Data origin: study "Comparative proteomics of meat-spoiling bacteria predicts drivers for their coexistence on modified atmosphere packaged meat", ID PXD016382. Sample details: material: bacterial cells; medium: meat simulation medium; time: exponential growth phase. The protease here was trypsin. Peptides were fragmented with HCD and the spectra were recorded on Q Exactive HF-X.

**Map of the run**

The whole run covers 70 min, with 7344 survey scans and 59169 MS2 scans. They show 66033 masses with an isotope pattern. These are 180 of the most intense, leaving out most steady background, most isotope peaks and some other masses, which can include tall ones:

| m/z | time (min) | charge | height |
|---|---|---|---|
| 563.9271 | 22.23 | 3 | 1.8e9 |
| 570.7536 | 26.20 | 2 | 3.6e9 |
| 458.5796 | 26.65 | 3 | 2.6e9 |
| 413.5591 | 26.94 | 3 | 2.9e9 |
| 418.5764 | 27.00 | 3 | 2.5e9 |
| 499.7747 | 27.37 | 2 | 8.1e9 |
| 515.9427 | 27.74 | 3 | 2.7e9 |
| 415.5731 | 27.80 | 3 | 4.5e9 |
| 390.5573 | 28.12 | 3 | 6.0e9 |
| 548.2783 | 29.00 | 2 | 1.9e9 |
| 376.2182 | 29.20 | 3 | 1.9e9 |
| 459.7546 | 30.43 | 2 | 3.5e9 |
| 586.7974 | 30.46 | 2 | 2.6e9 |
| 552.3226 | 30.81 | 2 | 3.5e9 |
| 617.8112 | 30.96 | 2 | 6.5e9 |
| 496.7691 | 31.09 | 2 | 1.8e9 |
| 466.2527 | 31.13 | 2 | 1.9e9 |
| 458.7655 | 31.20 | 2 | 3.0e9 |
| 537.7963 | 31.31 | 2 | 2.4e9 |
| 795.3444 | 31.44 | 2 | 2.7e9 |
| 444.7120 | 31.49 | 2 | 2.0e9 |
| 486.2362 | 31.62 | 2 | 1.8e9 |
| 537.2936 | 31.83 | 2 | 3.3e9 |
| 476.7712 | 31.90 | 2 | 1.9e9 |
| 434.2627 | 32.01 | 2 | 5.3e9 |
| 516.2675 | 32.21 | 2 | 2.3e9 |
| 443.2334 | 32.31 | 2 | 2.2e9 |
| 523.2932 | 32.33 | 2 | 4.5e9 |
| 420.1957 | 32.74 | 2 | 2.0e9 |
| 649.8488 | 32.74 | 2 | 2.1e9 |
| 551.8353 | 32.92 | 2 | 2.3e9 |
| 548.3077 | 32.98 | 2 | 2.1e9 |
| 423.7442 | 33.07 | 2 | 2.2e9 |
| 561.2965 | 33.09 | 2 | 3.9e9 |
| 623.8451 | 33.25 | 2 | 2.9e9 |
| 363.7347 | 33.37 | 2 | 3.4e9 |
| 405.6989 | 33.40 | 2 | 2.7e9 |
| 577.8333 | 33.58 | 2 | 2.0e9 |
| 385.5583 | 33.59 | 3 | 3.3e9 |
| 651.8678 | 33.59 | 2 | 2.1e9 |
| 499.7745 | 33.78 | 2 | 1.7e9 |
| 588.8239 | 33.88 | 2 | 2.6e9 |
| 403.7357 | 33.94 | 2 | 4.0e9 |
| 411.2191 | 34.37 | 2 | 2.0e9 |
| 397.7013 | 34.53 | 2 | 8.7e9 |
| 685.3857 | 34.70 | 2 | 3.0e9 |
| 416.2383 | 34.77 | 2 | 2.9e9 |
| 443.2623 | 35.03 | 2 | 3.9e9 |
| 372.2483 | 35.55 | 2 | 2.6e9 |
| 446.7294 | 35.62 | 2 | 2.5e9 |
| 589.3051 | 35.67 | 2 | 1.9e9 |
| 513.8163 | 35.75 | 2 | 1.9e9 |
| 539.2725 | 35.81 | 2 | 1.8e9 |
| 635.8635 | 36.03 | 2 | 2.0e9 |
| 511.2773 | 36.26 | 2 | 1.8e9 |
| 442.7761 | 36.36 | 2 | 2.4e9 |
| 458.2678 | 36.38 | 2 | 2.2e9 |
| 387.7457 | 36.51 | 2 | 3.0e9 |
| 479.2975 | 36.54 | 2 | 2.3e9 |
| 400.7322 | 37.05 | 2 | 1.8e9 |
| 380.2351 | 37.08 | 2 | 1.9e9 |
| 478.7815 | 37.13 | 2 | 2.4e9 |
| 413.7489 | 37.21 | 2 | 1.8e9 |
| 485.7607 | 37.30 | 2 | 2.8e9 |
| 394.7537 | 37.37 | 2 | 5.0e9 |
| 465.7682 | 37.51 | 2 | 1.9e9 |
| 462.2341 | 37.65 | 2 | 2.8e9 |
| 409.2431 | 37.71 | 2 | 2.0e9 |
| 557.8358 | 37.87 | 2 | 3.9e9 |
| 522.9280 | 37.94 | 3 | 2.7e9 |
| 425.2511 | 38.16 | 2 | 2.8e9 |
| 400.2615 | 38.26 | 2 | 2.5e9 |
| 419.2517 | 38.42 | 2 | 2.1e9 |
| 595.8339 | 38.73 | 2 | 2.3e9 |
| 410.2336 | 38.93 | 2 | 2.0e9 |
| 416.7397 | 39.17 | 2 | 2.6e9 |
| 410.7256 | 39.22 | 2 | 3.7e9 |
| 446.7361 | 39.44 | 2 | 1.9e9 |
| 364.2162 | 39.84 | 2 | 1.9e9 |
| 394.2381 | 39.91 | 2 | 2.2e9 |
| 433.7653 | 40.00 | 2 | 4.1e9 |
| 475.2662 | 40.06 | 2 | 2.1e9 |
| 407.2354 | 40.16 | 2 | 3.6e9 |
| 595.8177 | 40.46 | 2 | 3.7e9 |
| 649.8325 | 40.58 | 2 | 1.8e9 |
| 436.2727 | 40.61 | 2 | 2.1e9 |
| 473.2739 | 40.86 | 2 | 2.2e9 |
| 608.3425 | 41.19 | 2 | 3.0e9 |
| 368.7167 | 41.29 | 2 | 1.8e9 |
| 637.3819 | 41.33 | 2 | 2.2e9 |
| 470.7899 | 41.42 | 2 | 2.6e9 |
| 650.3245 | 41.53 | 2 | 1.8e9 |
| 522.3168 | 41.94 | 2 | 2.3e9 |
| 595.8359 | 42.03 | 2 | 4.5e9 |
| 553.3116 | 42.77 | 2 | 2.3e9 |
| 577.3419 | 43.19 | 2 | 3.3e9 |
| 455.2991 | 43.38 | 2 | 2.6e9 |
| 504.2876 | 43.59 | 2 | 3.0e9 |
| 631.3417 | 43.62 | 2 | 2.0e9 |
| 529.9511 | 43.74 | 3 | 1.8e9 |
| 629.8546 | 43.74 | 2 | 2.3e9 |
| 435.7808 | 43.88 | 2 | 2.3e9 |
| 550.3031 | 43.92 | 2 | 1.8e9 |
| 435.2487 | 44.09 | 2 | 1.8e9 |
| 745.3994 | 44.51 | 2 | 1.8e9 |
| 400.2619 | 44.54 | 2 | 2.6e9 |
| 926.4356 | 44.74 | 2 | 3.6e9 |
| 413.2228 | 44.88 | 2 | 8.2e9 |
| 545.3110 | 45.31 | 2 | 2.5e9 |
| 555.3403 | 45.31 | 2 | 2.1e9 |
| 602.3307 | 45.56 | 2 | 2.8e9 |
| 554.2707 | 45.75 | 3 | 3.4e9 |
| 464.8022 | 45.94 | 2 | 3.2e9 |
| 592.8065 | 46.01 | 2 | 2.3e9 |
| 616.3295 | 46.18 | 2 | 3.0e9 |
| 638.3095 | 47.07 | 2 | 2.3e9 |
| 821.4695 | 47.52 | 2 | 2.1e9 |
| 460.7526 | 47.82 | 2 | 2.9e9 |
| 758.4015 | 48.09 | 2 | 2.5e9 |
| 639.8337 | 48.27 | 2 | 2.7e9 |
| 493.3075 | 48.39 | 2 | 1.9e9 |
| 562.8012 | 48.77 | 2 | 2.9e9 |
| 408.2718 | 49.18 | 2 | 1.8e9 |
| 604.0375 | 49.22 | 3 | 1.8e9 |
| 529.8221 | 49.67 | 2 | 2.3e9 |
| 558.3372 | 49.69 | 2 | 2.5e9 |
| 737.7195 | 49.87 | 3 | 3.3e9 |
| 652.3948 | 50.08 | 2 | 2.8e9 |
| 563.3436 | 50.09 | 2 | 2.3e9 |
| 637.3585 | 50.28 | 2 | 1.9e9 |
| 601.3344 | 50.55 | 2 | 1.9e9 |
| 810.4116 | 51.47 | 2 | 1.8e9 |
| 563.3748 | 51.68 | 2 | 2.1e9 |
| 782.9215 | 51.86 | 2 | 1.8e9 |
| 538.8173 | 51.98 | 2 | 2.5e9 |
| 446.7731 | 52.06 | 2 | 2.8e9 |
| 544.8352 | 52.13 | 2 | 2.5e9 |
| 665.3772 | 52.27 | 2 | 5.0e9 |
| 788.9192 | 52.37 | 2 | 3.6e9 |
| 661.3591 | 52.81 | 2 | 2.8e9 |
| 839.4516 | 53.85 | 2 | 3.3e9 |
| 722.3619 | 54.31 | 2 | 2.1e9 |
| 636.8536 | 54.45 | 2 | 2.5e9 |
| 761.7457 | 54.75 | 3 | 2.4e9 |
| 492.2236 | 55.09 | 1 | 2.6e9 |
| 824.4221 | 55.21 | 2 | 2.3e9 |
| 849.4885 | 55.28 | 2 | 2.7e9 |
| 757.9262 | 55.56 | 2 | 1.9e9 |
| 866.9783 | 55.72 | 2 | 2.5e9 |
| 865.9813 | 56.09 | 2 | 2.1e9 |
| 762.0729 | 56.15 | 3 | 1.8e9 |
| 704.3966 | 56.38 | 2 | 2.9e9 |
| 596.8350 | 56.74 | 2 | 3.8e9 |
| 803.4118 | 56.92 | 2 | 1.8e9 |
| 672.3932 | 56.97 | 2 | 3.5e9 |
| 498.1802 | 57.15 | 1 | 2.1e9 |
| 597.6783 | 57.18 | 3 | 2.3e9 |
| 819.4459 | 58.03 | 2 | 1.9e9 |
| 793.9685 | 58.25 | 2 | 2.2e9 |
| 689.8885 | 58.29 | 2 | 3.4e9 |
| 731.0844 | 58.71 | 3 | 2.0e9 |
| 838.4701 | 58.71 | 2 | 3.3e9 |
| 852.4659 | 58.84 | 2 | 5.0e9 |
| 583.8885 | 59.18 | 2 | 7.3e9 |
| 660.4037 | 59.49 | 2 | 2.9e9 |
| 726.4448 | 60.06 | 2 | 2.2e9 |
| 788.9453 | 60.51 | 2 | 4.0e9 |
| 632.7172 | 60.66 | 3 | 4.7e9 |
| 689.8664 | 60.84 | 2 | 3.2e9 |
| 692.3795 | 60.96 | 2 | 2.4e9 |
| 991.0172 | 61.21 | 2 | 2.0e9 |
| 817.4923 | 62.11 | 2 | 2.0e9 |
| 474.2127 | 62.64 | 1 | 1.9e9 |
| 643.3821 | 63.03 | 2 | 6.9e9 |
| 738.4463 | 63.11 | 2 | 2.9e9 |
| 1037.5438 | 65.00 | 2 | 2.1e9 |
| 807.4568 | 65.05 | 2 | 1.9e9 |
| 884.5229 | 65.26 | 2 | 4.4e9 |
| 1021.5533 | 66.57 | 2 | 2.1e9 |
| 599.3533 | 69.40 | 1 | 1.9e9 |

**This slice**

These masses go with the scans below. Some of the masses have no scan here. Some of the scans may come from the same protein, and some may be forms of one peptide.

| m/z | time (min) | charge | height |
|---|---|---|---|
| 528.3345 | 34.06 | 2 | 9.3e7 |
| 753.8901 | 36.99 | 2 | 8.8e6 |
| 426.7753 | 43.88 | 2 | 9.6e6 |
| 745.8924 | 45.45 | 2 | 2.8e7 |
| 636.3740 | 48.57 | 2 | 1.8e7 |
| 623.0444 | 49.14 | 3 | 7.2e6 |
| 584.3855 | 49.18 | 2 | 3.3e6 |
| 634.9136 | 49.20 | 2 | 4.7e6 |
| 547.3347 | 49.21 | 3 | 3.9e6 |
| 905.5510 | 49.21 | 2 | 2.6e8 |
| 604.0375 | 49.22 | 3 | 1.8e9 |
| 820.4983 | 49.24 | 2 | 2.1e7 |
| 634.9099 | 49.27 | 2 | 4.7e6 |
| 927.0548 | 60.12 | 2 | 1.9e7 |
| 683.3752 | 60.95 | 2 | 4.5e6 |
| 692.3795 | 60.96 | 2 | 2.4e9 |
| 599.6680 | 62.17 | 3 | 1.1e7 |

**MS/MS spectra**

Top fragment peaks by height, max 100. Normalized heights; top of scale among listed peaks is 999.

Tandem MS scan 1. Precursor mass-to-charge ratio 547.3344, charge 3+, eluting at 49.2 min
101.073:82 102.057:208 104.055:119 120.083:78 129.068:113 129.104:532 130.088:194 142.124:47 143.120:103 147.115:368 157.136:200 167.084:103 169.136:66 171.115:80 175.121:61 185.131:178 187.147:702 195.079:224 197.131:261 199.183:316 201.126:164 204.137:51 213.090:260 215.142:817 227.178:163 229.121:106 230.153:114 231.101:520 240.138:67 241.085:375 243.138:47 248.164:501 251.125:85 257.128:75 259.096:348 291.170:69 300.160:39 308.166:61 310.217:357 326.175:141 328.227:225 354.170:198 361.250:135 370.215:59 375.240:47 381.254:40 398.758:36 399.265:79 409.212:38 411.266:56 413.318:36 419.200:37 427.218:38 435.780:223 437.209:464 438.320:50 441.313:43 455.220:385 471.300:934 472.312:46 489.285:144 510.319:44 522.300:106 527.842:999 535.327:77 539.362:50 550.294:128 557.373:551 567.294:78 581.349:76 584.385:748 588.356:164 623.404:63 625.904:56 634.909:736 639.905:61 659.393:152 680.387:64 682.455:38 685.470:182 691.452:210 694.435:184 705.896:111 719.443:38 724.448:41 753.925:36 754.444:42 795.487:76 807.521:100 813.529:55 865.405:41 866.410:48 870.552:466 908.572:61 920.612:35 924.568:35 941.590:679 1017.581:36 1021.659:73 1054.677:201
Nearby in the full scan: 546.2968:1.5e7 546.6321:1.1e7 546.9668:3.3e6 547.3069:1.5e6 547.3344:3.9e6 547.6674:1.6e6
Assignments:
101.073,Q immonium
102.057,a1
129.068,internal AG
129.104,y1-18
130.088,y1-17
147.115,y1
157.136,internal IA-28
169.136,internal PV-28
185.131,internal IA
187.147,internal LT-28
197.131,internal PV
199.183,internal LI-28
215.142,internal LT
227.178,internal LI
230.153,y2-18
231.101,a2
241.085,b2-18
243.138,internal EL
248.164,y2
257.128,internal AGQ
259.096,b2
310.217,internal PVI
328.227,internal LTL
354.170,b3-18
361.250,y3
370.215,internal IAGQ
398.758,y7-17^2
399.265,internal TLIA
411.266,internal PVIT
435.780,y8^2
441.313,internal LTLI
455.220,b4-18
471.300,y9^2
527.842,y10^2
539.362,y5-18
557.373,y5
584.385,y11^2
625.904,y12-18^2
634.909,y12^2
685.470,y6
691.452,y13^2
813.529,y7
870.552,y8
924.568,y9-17
941.590,y9
1054.677,y10
Assignment: EELTLIAGQKPVITK
Match probability: 99%
Source protein: Large ribosomal subunit protein uL5 (rplE, A0A1D2KUG4)

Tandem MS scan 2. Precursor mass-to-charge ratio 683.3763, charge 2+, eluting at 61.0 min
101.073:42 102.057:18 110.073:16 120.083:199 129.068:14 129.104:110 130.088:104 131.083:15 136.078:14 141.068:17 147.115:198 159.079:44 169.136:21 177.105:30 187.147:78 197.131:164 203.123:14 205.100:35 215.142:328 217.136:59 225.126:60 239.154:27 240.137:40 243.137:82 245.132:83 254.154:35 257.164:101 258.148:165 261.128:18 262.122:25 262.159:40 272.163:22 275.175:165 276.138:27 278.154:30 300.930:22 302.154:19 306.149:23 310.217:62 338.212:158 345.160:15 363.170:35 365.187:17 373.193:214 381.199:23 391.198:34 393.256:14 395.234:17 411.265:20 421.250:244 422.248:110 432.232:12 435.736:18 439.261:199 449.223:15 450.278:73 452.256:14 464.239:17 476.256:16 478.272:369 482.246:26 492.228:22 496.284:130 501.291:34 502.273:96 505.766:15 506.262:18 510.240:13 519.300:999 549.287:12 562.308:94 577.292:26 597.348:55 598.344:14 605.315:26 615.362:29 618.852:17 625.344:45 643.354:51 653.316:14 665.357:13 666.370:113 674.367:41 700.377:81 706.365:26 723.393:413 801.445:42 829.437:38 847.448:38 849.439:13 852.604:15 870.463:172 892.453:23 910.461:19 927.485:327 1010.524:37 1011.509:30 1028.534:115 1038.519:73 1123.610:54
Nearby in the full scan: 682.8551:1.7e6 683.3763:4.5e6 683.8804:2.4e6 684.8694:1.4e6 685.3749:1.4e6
Assignments: nothing assigned
Assignment: no peptide assigned

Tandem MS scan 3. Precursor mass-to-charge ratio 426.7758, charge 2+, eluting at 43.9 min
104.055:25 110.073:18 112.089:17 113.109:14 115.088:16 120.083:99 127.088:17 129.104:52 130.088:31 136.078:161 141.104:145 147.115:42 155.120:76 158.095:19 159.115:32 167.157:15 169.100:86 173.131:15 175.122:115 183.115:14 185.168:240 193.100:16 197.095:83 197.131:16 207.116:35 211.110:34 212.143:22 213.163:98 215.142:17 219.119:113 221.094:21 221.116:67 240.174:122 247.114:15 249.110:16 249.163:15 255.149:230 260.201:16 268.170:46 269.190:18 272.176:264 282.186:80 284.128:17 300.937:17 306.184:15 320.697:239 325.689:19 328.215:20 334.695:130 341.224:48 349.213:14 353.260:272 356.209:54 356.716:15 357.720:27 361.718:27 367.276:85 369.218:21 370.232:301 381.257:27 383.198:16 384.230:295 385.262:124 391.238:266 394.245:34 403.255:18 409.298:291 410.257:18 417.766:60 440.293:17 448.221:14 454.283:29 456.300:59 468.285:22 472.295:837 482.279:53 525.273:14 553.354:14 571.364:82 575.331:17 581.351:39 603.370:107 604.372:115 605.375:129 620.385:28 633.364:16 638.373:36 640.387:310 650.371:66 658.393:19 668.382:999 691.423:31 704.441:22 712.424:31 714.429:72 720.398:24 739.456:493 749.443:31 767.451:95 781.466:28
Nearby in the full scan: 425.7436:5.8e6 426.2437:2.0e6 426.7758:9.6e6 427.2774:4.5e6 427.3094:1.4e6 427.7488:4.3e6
Assignments:
112.089,R-17 immonium
141.104,internal VS[-18.0106]-28
158.095,y1-17
169.100,internal VS[-18.0106]
175.122,y1
185.168,a2
213.163,b2
255.149,y2-17
268.170,internal VS[-18.0106]V
272.176,y2
282.186,b3
320.697,y6^2
353.260,a4
361.718,y7-17^2
369.218,internal S[-18.0106]VSL
370.232,y7^2
381.257,b4
385.262,y3
417.766,p-18^2
440.293,a5
454.283,y4-18
468.285,b5
472.295,y4
553.354,y5-18
571.364,y5
640.387,y6
739.456,y7
Assignment: LVS[-18.0106]VSLPR
Match probability: 90%
Source protein: Large ribosomal subunit protein uL5 (rplE, A0A1D2KUG4)

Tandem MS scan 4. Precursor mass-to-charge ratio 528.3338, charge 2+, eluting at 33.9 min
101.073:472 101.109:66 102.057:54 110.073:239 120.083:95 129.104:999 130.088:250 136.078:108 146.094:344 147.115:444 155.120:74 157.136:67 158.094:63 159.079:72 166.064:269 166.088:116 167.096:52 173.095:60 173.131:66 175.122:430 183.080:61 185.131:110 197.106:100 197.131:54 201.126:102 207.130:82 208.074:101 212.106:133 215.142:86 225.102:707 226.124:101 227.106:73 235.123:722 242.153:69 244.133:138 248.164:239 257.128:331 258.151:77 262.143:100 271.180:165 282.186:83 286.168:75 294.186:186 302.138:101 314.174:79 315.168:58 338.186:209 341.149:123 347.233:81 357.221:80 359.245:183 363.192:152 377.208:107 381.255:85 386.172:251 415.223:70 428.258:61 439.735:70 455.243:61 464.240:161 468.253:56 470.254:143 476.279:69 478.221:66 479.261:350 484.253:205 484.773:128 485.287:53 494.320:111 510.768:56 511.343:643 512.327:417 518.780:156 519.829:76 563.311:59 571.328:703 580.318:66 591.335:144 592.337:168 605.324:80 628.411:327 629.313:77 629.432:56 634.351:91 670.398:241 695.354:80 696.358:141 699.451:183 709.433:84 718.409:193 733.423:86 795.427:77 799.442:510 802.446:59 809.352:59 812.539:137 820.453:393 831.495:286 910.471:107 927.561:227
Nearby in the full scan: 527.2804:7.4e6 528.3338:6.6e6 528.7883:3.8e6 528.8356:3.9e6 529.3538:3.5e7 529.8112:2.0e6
Assignments:
101.109,a1
129.104,y1-18
130.088,y1-17
147.115,y1
226.124,b2-18
227.106,b2-17
244.133,b2
248.164,y2
347.233,y3
357.221,b3
428.258,b4
628.411,y6
699.451,y7
709.433,b7
812.539,y8
927.561,y9
Assignment: KDIAPALVTK
Match probability: 90%
Source protein: Large ribosomal subunit protein uL5 (rplE, A0A1D2KUG4)

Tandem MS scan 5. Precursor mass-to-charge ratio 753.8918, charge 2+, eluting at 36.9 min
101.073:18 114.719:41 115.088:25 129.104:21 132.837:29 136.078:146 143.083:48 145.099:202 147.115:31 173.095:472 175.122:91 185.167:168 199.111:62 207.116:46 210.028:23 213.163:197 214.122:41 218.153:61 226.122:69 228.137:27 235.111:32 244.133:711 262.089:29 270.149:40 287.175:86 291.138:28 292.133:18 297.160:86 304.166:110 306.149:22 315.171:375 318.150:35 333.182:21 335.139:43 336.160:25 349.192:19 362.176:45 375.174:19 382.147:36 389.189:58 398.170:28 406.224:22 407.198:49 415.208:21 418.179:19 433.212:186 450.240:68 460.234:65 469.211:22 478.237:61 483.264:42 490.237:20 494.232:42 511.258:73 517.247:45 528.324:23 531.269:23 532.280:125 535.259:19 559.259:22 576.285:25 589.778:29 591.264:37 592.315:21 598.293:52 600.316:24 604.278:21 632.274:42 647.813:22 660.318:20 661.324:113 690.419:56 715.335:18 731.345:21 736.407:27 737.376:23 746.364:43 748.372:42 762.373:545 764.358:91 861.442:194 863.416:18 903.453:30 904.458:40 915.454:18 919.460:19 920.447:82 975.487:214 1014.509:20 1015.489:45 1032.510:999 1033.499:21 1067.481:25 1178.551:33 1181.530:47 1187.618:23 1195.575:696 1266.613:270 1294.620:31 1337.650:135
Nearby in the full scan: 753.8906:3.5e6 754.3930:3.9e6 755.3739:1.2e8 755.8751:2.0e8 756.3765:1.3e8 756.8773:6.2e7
Assignments:
129.104,y1-18
147.115,y1
185.167,a2
213.163,b2
218.153,y2
315.171,y3-18
333.182,y3
591.264,y12^2
647.813,y13^2
764.358,y8
863.416,y9
920.447,y10
1067.481,y11
1181.530,y12
1294.620,y13
Assignment: IVINM[+15.9949]GVGDATSN[+0.9840]AK
Match probability: 75%
Source protein: Large ribosomal subunit protein uL5 (rplE, A0A1D2KUG4), if the peptide is right

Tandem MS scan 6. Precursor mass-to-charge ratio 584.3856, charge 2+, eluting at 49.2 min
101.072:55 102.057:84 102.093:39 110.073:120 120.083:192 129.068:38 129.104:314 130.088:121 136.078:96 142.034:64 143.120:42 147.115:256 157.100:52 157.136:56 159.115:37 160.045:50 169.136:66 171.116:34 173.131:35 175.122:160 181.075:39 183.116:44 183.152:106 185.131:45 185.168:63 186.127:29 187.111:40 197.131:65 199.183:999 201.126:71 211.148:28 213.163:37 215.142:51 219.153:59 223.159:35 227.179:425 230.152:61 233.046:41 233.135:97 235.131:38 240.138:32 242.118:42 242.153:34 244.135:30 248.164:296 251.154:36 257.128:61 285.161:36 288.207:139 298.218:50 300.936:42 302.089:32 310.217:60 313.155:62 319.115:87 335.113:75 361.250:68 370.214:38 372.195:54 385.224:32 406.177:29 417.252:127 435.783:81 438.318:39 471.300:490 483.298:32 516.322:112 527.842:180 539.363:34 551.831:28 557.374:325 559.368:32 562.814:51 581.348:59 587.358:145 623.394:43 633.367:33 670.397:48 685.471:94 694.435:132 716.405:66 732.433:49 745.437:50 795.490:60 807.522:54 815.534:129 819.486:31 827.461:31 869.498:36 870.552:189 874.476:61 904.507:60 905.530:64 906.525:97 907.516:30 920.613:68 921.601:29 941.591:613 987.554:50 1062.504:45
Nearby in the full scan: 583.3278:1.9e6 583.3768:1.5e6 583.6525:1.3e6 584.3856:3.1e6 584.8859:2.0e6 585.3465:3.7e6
Against scan 1, this peptide measures about 472.22 Da lighter. The two peak together, so the shorter may have broken off the longer in the ion source. Shared peaks include that scan's y3, y5, y6, y8, y8^2, y9, y9^2 and y10^2.
Assignments:
101.072,Q immonium
129.068,internal AG
129.104,y1-18
130.088,y1-17
147.115,y1
157.136,internal IA-28
169.136,internal PV-28
185.131,internal IA
185.168,internal VI-28
197.131,internal PV
199.183,a2
213.163,internal VI
215.142,internal IT
227.179,b2
230.152,y2-18
242.153,internal IAG
248.164,y2
257.128,internal AGQ
298.218,b3
310.217,internal PVI
361.250,y3
370.214,internal IAGQ
385.224,internal AGQK
435.783,y8^2
471.300,y9^2
483.298,b5
527.842,y10^2
539.363,y5-18
557.374,y5
685.471,y6
807.522,b8
870.552,y8
920.613,b9
941.591,y9
Assignment: LIAGQKPVITK
Match probability: 99%
Source protein: Large ribosomal subunit protein uL5 (rplE, A0A1D2KUG4)

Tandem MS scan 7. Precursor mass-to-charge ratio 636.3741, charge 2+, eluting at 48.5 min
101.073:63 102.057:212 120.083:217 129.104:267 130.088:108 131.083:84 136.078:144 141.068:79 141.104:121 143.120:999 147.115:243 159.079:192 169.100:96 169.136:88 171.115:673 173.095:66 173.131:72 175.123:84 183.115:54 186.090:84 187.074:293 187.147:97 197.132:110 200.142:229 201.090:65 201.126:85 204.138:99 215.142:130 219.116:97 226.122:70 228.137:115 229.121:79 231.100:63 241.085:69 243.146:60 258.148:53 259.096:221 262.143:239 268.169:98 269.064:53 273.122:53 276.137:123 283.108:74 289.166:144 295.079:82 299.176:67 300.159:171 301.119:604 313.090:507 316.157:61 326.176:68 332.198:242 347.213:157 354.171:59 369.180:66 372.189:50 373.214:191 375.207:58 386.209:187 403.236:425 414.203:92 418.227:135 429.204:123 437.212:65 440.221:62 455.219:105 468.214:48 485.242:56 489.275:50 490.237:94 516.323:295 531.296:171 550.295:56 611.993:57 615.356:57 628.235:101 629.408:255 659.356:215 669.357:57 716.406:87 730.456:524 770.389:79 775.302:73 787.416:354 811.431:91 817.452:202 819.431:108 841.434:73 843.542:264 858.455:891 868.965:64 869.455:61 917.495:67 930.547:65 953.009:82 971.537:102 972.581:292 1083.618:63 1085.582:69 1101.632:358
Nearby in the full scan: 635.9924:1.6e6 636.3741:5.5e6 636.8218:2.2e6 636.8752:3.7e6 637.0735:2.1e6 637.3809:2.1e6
Assignments:
101.073,Q immonium
102.057,E immonium
129.104,y1-18
130.088,y1-17
143.120,a2
147.115,y1
171.115,b2
258.148,y2-17
300.159,b3
332.198,y3
386.209,y4-17
403.236,y4
429.204,b4
516.323,y5
629.408,y6
730.456,y7
843.542,y8
972.581,y9
1083.618,y10-18
1101.632,y10
Assignment: AVEELTLIAGQK
Match probability: 99%
Source protein: Large ribosomal subunit protein uL5 (rplE, A0A1D2KUG4)

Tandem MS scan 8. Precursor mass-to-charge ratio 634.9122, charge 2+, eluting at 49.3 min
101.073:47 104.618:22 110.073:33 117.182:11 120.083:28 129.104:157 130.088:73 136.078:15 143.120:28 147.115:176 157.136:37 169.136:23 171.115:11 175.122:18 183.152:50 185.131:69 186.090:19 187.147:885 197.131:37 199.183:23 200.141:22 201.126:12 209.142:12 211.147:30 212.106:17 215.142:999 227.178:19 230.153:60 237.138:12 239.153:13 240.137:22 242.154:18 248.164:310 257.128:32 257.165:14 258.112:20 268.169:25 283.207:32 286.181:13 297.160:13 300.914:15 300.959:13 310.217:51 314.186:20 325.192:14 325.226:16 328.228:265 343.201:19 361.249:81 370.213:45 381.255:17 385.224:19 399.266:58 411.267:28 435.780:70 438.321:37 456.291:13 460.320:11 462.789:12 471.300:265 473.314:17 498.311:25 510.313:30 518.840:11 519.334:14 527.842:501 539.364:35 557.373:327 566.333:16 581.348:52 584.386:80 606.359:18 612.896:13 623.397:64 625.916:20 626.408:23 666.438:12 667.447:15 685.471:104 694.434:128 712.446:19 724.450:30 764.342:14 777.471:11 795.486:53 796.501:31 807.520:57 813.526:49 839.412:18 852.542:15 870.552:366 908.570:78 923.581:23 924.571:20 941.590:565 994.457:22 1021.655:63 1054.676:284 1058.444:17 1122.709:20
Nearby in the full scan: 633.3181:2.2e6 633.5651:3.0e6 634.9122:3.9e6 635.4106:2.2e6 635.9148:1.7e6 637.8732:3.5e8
Relative to scan 6, this peptide measures about 101.05 Da heavier. The peaks in common include scan 6's y3, y5, y6, y8, y8^2, y9, y9^2 and y10^2. Shifted by that mass: scan 6's b2 to 328.228 (b3 here), b3 to 399.266 (b4 here), b8 to 908.570 (b9 here), b9 to 1021.655 (b10 here).
Assignments:
101.073,Q immonium
129.104,y1-18
130.088,y1-17
147.115,y1
157.136,internal IA-28
185.131,internal IA
186.090,internal GQ
187.147,a2
197.131,b2-18
199.183,internal LI-28
215.142,b2
227.178,internal LI
230.153,y2-18
242.154,internal IAG
248.164,y2
257.128,internal AGQ
257.165,internal QK
310.217,b3-18
314.186,internal GQK
325.226,internal KPV
328.228,b3
361.249,y3
370.213,internal IAGQ
381.255,b4-18
385.224,internal AGQK
399.266,b4
411.267,internal PVIT
435.780,y8^2
456.291,b5
460.320,y4
462.789,y9-17^2
471.300,y9^2
518.840,y10-18^2
527.842,y10^2
539.364,y5-18
557.373,y5
566.333,b6-18
584.386,y11^2
685.471,y6
694.434,b7-18
712.446,b7
796.501,y7-17
813.526,y7
852.542,y8-18
870.552,y8
908.570,b9
923.581,y9-18
924.571,y9-17
941.590,y9
1021.655,b10
1054.676,y10
1122.709,b11
Assignment: TLIAGQKPVITK
Match probability: 99%
Source protein: Large ribosomal subunit protein uL5 (rplE, A0A1D2KUG4)

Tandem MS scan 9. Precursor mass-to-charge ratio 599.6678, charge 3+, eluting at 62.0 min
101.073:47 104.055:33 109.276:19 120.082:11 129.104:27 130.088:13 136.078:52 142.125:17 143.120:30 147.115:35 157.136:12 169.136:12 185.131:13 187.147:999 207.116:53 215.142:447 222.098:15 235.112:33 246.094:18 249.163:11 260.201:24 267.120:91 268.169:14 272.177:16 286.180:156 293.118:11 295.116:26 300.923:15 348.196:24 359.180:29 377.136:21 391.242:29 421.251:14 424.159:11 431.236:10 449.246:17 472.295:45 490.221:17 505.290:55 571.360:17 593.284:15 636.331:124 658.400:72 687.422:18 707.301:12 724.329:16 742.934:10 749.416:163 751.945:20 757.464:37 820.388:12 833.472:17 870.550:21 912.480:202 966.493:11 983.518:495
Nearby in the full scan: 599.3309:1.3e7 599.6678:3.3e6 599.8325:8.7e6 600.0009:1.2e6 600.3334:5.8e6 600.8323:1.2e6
Against scan 3, this peptide measures about 944.44 Da heavier. Shared peaks include that scan's y2, y4 and y5.
Assignments:
104.055,M immonium
120.082,F immonium
136.078,Y immonium
267.120,a2
272.177,y2
286.180,y5^2
295.116,b2
424.159,b3
472.295,y4
571.360,y5
658.400,y6
687.422,y12^2
742.934,y13-18^2
751.945,y13^2
757.464,y7
833.472,y14^2
870.550,y8
Assignment: MYEFLDKLVSVSLPR
Match probability: 99%
Source protein: Large ribosomal subunit protein uL5 (rplE, A0A1D2KUG4)
Probable second peptide in the scan: TLAYLMNMLK/2 at m/z 599.33, with y1 147.115, b2 215.142, y2 260.201, y3 391.242, b4 449.246, y4 505.290, y5 636.331, y6 749.416, y7 912.480, y8 983.518

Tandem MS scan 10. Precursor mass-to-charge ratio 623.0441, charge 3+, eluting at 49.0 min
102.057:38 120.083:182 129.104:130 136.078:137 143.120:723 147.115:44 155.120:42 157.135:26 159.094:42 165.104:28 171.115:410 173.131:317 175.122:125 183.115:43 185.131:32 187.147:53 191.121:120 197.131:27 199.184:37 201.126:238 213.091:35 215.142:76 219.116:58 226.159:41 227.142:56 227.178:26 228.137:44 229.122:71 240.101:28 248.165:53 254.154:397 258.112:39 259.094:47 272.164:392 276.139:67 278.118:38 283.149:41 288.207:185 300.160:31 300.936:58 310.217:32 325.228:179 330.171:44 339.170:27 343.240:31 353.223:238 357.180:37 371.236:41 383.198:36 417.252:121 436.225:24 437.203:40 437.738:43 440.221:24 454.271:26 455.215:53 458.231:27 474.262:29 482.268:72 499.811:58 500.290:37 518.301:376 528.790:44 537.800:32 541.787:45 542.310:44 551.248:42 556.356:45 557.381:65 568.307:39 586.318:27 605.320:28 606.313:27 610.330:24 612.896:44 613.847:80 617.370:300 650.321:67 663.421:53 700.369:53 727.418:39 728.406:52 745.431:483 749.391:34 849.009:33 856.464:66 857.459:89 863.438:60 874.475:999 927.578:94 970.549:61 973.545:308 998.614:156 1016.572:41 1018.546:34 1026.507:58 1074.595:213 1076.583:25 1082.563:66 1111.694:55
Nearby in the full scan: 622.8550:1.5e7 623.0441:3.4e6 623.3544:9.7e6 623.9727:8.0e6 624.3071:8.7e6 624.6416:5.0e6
Compared with scan 7, the neutral mass is about 595.38 Da heavier. Shared peaks include that scan's b2, b3 and y1. Moved by the same mass: scan 7's y3 to 927.578 (y8 here), y4 to 998.614 (y9 here), y5 to 1111.694 (y10 here).
Assignments:
102.057,E immonium
129.104,y1-18
143.120,a2
147.115,y1
171.115,b2
248.165,y2
272.164,a3
300.160,b3
310.217,internal PVI
343.240,y3-18
499.811,y9^2
556.356,y10^2
612.896,y11^2
617.370,p-17^3
663.421,y12^2
745.431,b14-17^2
849.009,y15^2
927.578,y8
998.614,y9
1111.694,y10
Assignment: AVEELTLIAGQK[+57.0215]PVITK
Match probability: 70%
Source protein: Large ribosomal subunit protein uL5 (rplE, A0A1D2KUG4), if the peptide is right

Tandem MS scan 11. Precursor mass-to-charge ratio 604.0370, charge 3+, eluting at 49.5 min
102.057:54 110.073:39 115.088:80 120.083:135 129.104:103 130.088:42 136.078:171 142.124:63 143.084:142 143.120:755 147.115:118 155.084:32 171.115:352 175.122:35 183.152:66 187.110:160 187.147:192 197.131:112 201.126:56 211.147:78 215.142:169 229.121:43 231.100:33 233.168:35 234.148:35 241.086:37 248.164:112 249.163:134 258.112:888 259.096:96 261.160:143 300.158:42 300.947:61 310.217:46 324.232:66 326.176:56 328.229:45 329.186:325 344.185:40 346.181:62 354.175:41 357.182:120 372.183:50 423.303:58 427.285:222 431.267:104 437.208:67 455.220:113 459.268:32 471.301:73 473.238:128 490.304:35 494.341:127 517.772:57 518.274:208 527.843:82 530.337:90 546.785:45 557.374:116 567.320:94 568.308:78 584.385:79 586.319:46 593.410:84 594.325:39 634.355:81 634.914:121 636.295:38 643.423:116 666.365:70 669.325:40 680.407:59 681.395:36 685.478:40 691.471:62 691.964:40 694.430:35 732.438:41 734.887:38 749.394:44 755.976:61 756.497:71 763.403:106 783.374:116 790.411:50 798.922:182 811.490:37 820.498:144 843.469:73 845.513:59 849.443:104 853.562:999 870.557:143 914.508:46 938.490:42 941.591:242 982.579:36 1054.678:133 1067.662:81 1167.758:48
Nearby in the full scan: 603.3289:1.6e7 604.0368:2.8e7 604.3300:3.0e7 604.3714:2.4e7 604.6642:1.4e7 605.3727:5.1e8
Against scan 1, this peptide measures about 170.11 Da heavier. The two peak together, so the shorter may have broken off the longer in the ion source. Shared peaks include that scan's y6, y8, y9, y9^2, y10, y10^2, y11^2 and y12^2.
Assignments:
102.057,E immonium
129.104,y1-18
130.088,y1-17
143.120,a2
147.115,y1
171.115,b2
248.164,y2
300.158,b3
310.217,internal PVI
326.176,internal ELT-18
328.229,internal LTL
344.185,internal ELT
372.183,internal EEL
471.301,y9^2
527.843,y10^2
557.374,y5
584.385,y11^2
634.914,y12^2
685.478,y6
755.976,y14^2
811.490,y15-18^2
820.498,y15^2
870.557,y8
941.591,y9
1054.678,y10
1167.758,y11
Assignment: AVEELTLIAGQKPVITK
Match probability: 99%
Source protein: Large ribosomal subunit protein uL5 (rplE, A0A1D2KUG4)

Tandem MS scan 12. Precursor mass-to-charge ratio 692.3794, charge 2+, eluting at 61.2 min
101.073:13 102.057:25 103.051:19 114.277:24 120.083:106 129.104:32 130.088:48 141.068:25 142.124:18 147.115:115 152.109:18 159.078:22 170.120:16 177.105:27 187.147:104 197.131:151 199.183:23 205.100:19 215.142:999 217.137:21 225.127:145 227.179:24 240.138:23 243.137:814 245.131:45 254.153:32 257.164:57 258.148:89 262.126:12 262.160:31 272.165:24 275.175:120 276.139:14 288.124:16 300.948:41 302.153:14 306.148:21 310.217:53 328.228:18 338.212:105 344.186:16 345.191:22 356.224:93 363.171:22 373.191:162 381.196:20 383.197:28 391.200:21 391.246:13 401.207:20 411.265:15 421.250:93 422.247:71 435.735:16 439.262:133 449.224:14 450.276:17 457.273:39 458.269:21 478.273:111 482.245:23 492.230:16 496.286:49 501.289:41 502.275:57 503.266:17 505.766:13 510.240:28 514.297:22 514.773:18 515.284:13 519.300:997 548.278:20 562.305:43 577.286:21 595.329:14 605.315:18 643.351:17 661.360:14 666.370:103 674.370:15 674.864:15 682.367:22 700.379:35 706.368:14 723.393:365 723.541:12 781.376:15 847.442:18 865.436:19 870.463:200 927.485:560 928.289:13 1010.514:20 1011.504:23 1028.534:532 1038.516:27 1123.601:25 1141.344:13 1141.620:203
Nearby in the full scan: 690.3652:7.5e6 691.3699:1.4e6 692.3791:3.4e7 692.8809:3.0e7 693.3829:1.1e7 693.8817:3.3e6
Assignments:
101.073,Q immonium
102.057,a1
120.083,F immonium
129.104,y1-18
130.088,y1-17
141.068,internal TG-18
147.115,y1
159.078,internal TG
177.105,internal GF-28
199.183,internal LL-28
205.100,internal GF
215.142,a2
217.137,internal FP-28
225.127,b2-18
227.179,internal LL
243.137,b2
245.131,internal FP
254.153,internal LTG-18
257.164,y2-18
258.148,y2-17
272.165,internal LTG
275.175,y2
276.139,internal FQ
302.153,internal GFP
306.148,internal TGF
328.228,a3
338.212,b3-18
356.224,b3
363.171,internal TGFG
373.191,internal PFQ
422.247,y3
435.735,y7^2
439.262,b4-18
449.224,internal FGFP
457.273,b4
496.286,b5-18
501.289,y4-18
502.275,y4-17
505.766,y9-18^2
514.297,b5
514.773,y9^2
519.300,y4
562.305,y10-18^2
643.351,b6-18
661.360,b6
666.370,y5
700.379,b7-18
706.368,y6-17
723.393,y6
847.442,b8-18
870.463,y7
927.485,y8
1010.514,y9-18
1011.504,y9-17
1028.534,y9
1123.601,y10-18
1141.620,y10
Assignment: ELLTGFGFPFQK
Match probability: 99%
Source protein: Large ribosomal subunit protein uL5 (rplE, A0A1D2KUG4)

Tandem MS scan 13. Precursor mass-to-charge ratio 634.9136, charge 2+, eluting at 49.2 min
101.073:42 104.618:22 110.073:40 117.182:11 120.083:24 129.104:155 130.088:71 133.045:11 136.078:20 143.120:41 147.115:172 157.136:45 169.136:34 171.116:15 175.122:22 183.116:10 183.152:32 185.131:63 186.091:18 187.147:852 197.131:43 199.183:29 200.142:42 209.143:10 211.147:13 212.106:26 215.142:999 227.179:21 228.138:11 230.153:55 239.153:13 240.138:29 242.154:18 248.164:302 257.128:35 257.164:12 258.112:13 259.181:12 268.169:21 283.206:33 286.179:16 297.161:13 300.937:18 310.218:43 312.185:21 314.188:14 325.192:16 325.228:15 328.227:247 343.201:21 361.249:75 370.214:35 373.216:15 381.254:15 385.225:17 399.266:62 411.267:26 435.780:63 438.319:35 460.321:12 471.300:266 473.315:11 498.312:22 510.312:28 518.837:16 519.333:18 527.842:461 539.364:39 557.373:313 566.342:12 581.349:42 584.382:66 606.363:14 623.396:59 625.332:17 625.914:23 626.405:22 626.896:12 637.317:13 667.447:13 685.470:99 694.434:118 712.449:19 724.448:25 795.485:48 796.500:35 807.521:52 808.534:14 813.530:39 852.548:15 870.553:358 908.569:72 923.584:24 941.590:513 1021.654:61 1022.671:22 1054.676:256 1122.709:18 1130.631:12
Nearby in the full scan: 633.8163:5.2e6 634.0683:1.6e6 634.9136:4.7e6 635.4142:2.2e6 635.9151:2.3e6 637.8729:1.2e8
Same precursor as scan 8 and at about the same time. Recurring here: that scan's y7, y8, y8^2, y9, y9^2, y10, y10^2 and y11^2.
Assignments:
101.073,Q immonium
129.104,y1-18
130.088,y1-17
147.115,y1
157.136,internal IA-28
185.131,internal IA
186.091,internal GQ
187.147,a2
197.131,b2-18
199.183,internal LI-28
215.142,b2
227.179,internal LI
230.153,y2-18
242.154,internal IAG
248.164,y2
257.128,internal AGQ
257.164,internal QK
310.218,b3-18
314.188,internal GQK
325.228,internal KPV
328.227,b3
361.249,y3
370.214,internal IAGQ
381.254,b4-18
385.225,internal AGQK
399.266,b4
411.267,internal PVIT
435.780,y8^2
460.321,y4
471.300,y9^2
518.837,y10-18^2
519.333,y10-17^2
527.842,y10^2
539.364,y5-18
557.373,y5
566.342,b6-18
584.382,y11^2
685.470,y6
694.434,b7-18
712.449,b7
796.500,y7-17
813.530,y7
852.548,y8-18
870.553,y8
908.569,b9
923.584,y9-18
941.590,y9
1021.654,b10
1054.676,y10
1122.709,b11
Assignment: TLIAGQKPVITK
Match probability: 99%
Source protein: Large ribosomal subunit protein uL5 (rplE, A0A1D2KUG4)

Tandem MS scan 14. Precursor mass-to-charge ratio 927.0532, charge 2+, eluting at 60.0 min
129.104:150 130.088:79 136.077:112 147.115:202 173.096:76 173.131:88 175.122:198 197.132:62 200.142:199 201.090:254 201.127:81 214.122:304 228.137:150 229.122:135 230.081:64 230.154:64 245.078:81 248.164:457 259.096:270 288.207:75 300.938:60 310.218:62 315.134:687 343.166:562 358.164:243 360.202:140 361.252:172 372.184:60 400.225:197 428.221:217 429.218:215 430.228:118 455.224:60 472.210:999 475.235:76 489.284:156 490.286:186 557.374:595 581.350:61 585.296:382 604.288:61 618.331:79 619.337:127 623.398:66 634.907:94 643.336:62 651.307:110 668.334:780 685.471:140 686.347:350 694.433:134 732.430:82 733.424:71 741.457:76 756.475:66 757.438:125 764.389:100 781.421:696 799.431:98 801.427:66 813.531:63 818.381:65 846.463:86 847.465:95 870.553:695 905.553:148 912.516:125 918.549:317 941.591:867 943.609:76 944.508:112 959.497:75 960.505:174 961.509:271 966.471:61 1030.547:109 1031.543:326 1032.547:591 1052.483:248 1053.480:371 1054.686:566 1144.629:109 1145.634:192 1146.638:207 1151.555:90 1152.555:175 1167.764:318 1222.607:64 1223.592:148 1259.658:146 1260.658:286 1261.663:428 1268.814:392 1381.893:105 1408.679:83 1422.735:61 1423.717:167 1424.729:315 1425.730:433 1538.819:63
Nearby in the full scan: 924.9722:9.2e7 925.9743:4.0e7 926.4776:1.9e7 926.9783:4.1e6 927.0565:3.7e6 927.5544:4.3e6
Relative to scan 11, the neutral mass is about 43.00 Da heavier. Shared peaks include that scan's y2, y5, y6, y8, y9, y10, y11 and y12^2. Shifted by that mass: that scan's b2 to 214.122, b3 to 343.166.
Assignments:
129.104,y1-18
130.088,y1-17
147.115,y1
214.122,b2
230.154,y2-18
248.164,y2
310.218,internal PVI
343.166,b3
358.164,internal VEE
361.252,y3
372.184,internal EEL
472.210,b4
557.374,y5
585.296,b5
634.907,y12^2
668.334,b6-18
685.471,y6
686.347,b6
781.421,b7-18
799.431,b7
813.531,y7
870.553,y8
912.516,b8
941.591,y9
1054.686,y10
1167.764,y11
1268.814,y12
1381.893,y13
Assignment: [+43.0058]-AVEELTLIAGQKPVITK
Match probability: 90%
Source protein: Large ribosomal subunit protein uL5 (rplE, A0A1D2KUG4)

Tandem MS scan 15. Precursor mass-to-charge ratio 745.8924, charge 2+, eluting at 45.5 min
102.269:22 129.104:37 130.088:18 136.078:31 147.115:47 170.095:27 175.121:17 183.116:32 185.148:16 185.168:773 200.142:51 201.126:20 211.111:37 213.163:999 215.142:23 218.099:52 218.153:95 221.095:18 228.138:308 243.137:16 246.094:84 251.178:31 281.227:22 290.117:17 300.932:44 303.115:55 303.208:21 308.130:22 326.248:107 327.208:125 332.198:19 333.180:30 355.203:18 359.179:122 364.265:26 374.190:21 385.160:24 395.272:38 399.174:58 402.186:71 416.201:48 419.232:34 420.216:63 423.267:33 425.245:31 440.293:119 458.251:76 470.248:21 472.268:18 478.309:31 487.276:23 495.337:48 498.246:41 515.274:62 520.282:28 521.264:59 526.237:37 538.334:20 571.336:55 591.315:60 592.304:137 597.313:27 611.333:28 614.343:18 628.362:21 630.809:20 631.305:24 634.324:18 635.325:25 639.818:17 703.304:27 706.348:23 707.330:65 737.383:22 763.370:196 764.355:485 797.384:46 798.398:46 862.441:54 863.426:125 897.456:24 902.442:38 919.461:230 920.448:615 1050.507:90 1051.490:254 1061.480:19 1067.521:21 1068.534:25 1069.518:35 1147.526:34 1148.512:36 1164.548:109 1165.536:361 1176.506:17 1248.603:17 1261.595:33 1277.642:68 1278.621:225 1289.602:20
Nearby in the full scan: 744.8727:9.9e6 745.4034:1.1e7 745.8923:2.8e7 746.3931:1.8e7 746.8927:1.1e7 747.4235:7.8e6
Assignments:
129.104,y1-18
130.088,y1-17
147.115,y1
185.168,a2
200.142,y2-18
201.126,y2-17
213.163,b2
218.099,internal NM-28
218.153,y2
228.138,internal IN
246.094,internal NM
303.115,internal NMG
326.248,b3
327.208,internal VIN
333.180,y3
359.179,internal INM
402.186,internal NMGV
416.201,internal INMG
420.216,y4
423.267,b4-17
440.293,b4
458.251,internal VINM
521.264,y5
571.336,b5
592.304,y6
611.333,b6-17
628.362,b6
630.809,y13-18^2
631.305,y13-17^2
639.818,y13^2
707.330,y7
737.383,p-17^2
764.355,y8
863.426,y9
902.442,y10-18
920.448,y10
1051.490,y11
1147.526,y12-18
1148.512,y12-17
1165.536,y12
1261.595,y13-17
1278.621,y13
Assignment: IVINMGVGDATSN[+0.9840]AK
Match probability: 95%
Source protein: Large ribosomal subunit protein uL5 (rplE, A0A1D2KUG4)

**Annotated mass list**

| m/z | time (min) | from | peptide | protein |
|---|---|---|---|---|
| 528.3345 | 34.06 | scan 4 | KDIAPALVTK | rplE |
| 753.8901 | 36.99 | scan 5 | IVINM[+15.9949]GVGDATSN[+0.9840]AK (uncertain) | rplE, if the peptide is right |
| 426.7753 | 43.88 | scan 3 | LVS[-18.0106]VSLPR | rplE |
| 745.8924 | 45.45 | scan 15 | IVINMGVGDATSN[+0.9840]AK | rplE |
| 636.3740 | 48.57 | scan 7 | AVEELTLIAGQK | rplE |
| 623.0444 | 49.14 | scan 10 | AVEELTLIAGQK[+57.0215]PVITK (uncertain) | rplE, if the peptide is right |
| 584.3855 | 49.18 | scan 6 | LIAGQKPVITK | rplE |
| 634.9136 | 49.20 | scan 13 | TLIAGQKPVITK | rplE |
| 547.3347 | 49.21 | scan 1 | EELTLIAGQKPVITK | rplE |
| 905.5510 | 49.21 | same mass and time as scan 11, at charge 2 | AVEELTLIAGQKPVITK | rplE |
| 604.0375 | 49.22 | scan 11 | AVEELTLIAGQKPVITK | rplE |
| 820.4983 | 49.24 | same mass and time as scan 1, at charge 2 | EELTLIAGQKPVITK | rplE |
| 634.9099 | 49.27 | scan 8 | TLIAGQKPVITK | rplE |
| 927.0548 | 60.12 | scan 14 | [+43.0058]-AVEELTLIAGQKPVITK | rplE |
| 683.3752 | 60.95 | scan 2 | unassigned | - |
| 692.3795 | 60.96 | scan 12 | ELLTGFGFPFQK | rplE |
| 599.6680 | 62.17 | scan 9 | MYEFLDKLVSVSLPR | rplE |

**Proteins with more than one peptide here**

- Scans 1, 3, 4, 6, 7, 8, 9, 11, 12, 13, 14 and 15: 10 peptides of Large ribosomal subunit protein uL5 (rplE, A0A1D2KUG4). These scans cover residues 10-19, 34-48, 53-69, 96-110 and 168-179 of its 179 residues. Scans 5 and 10 may belong here too.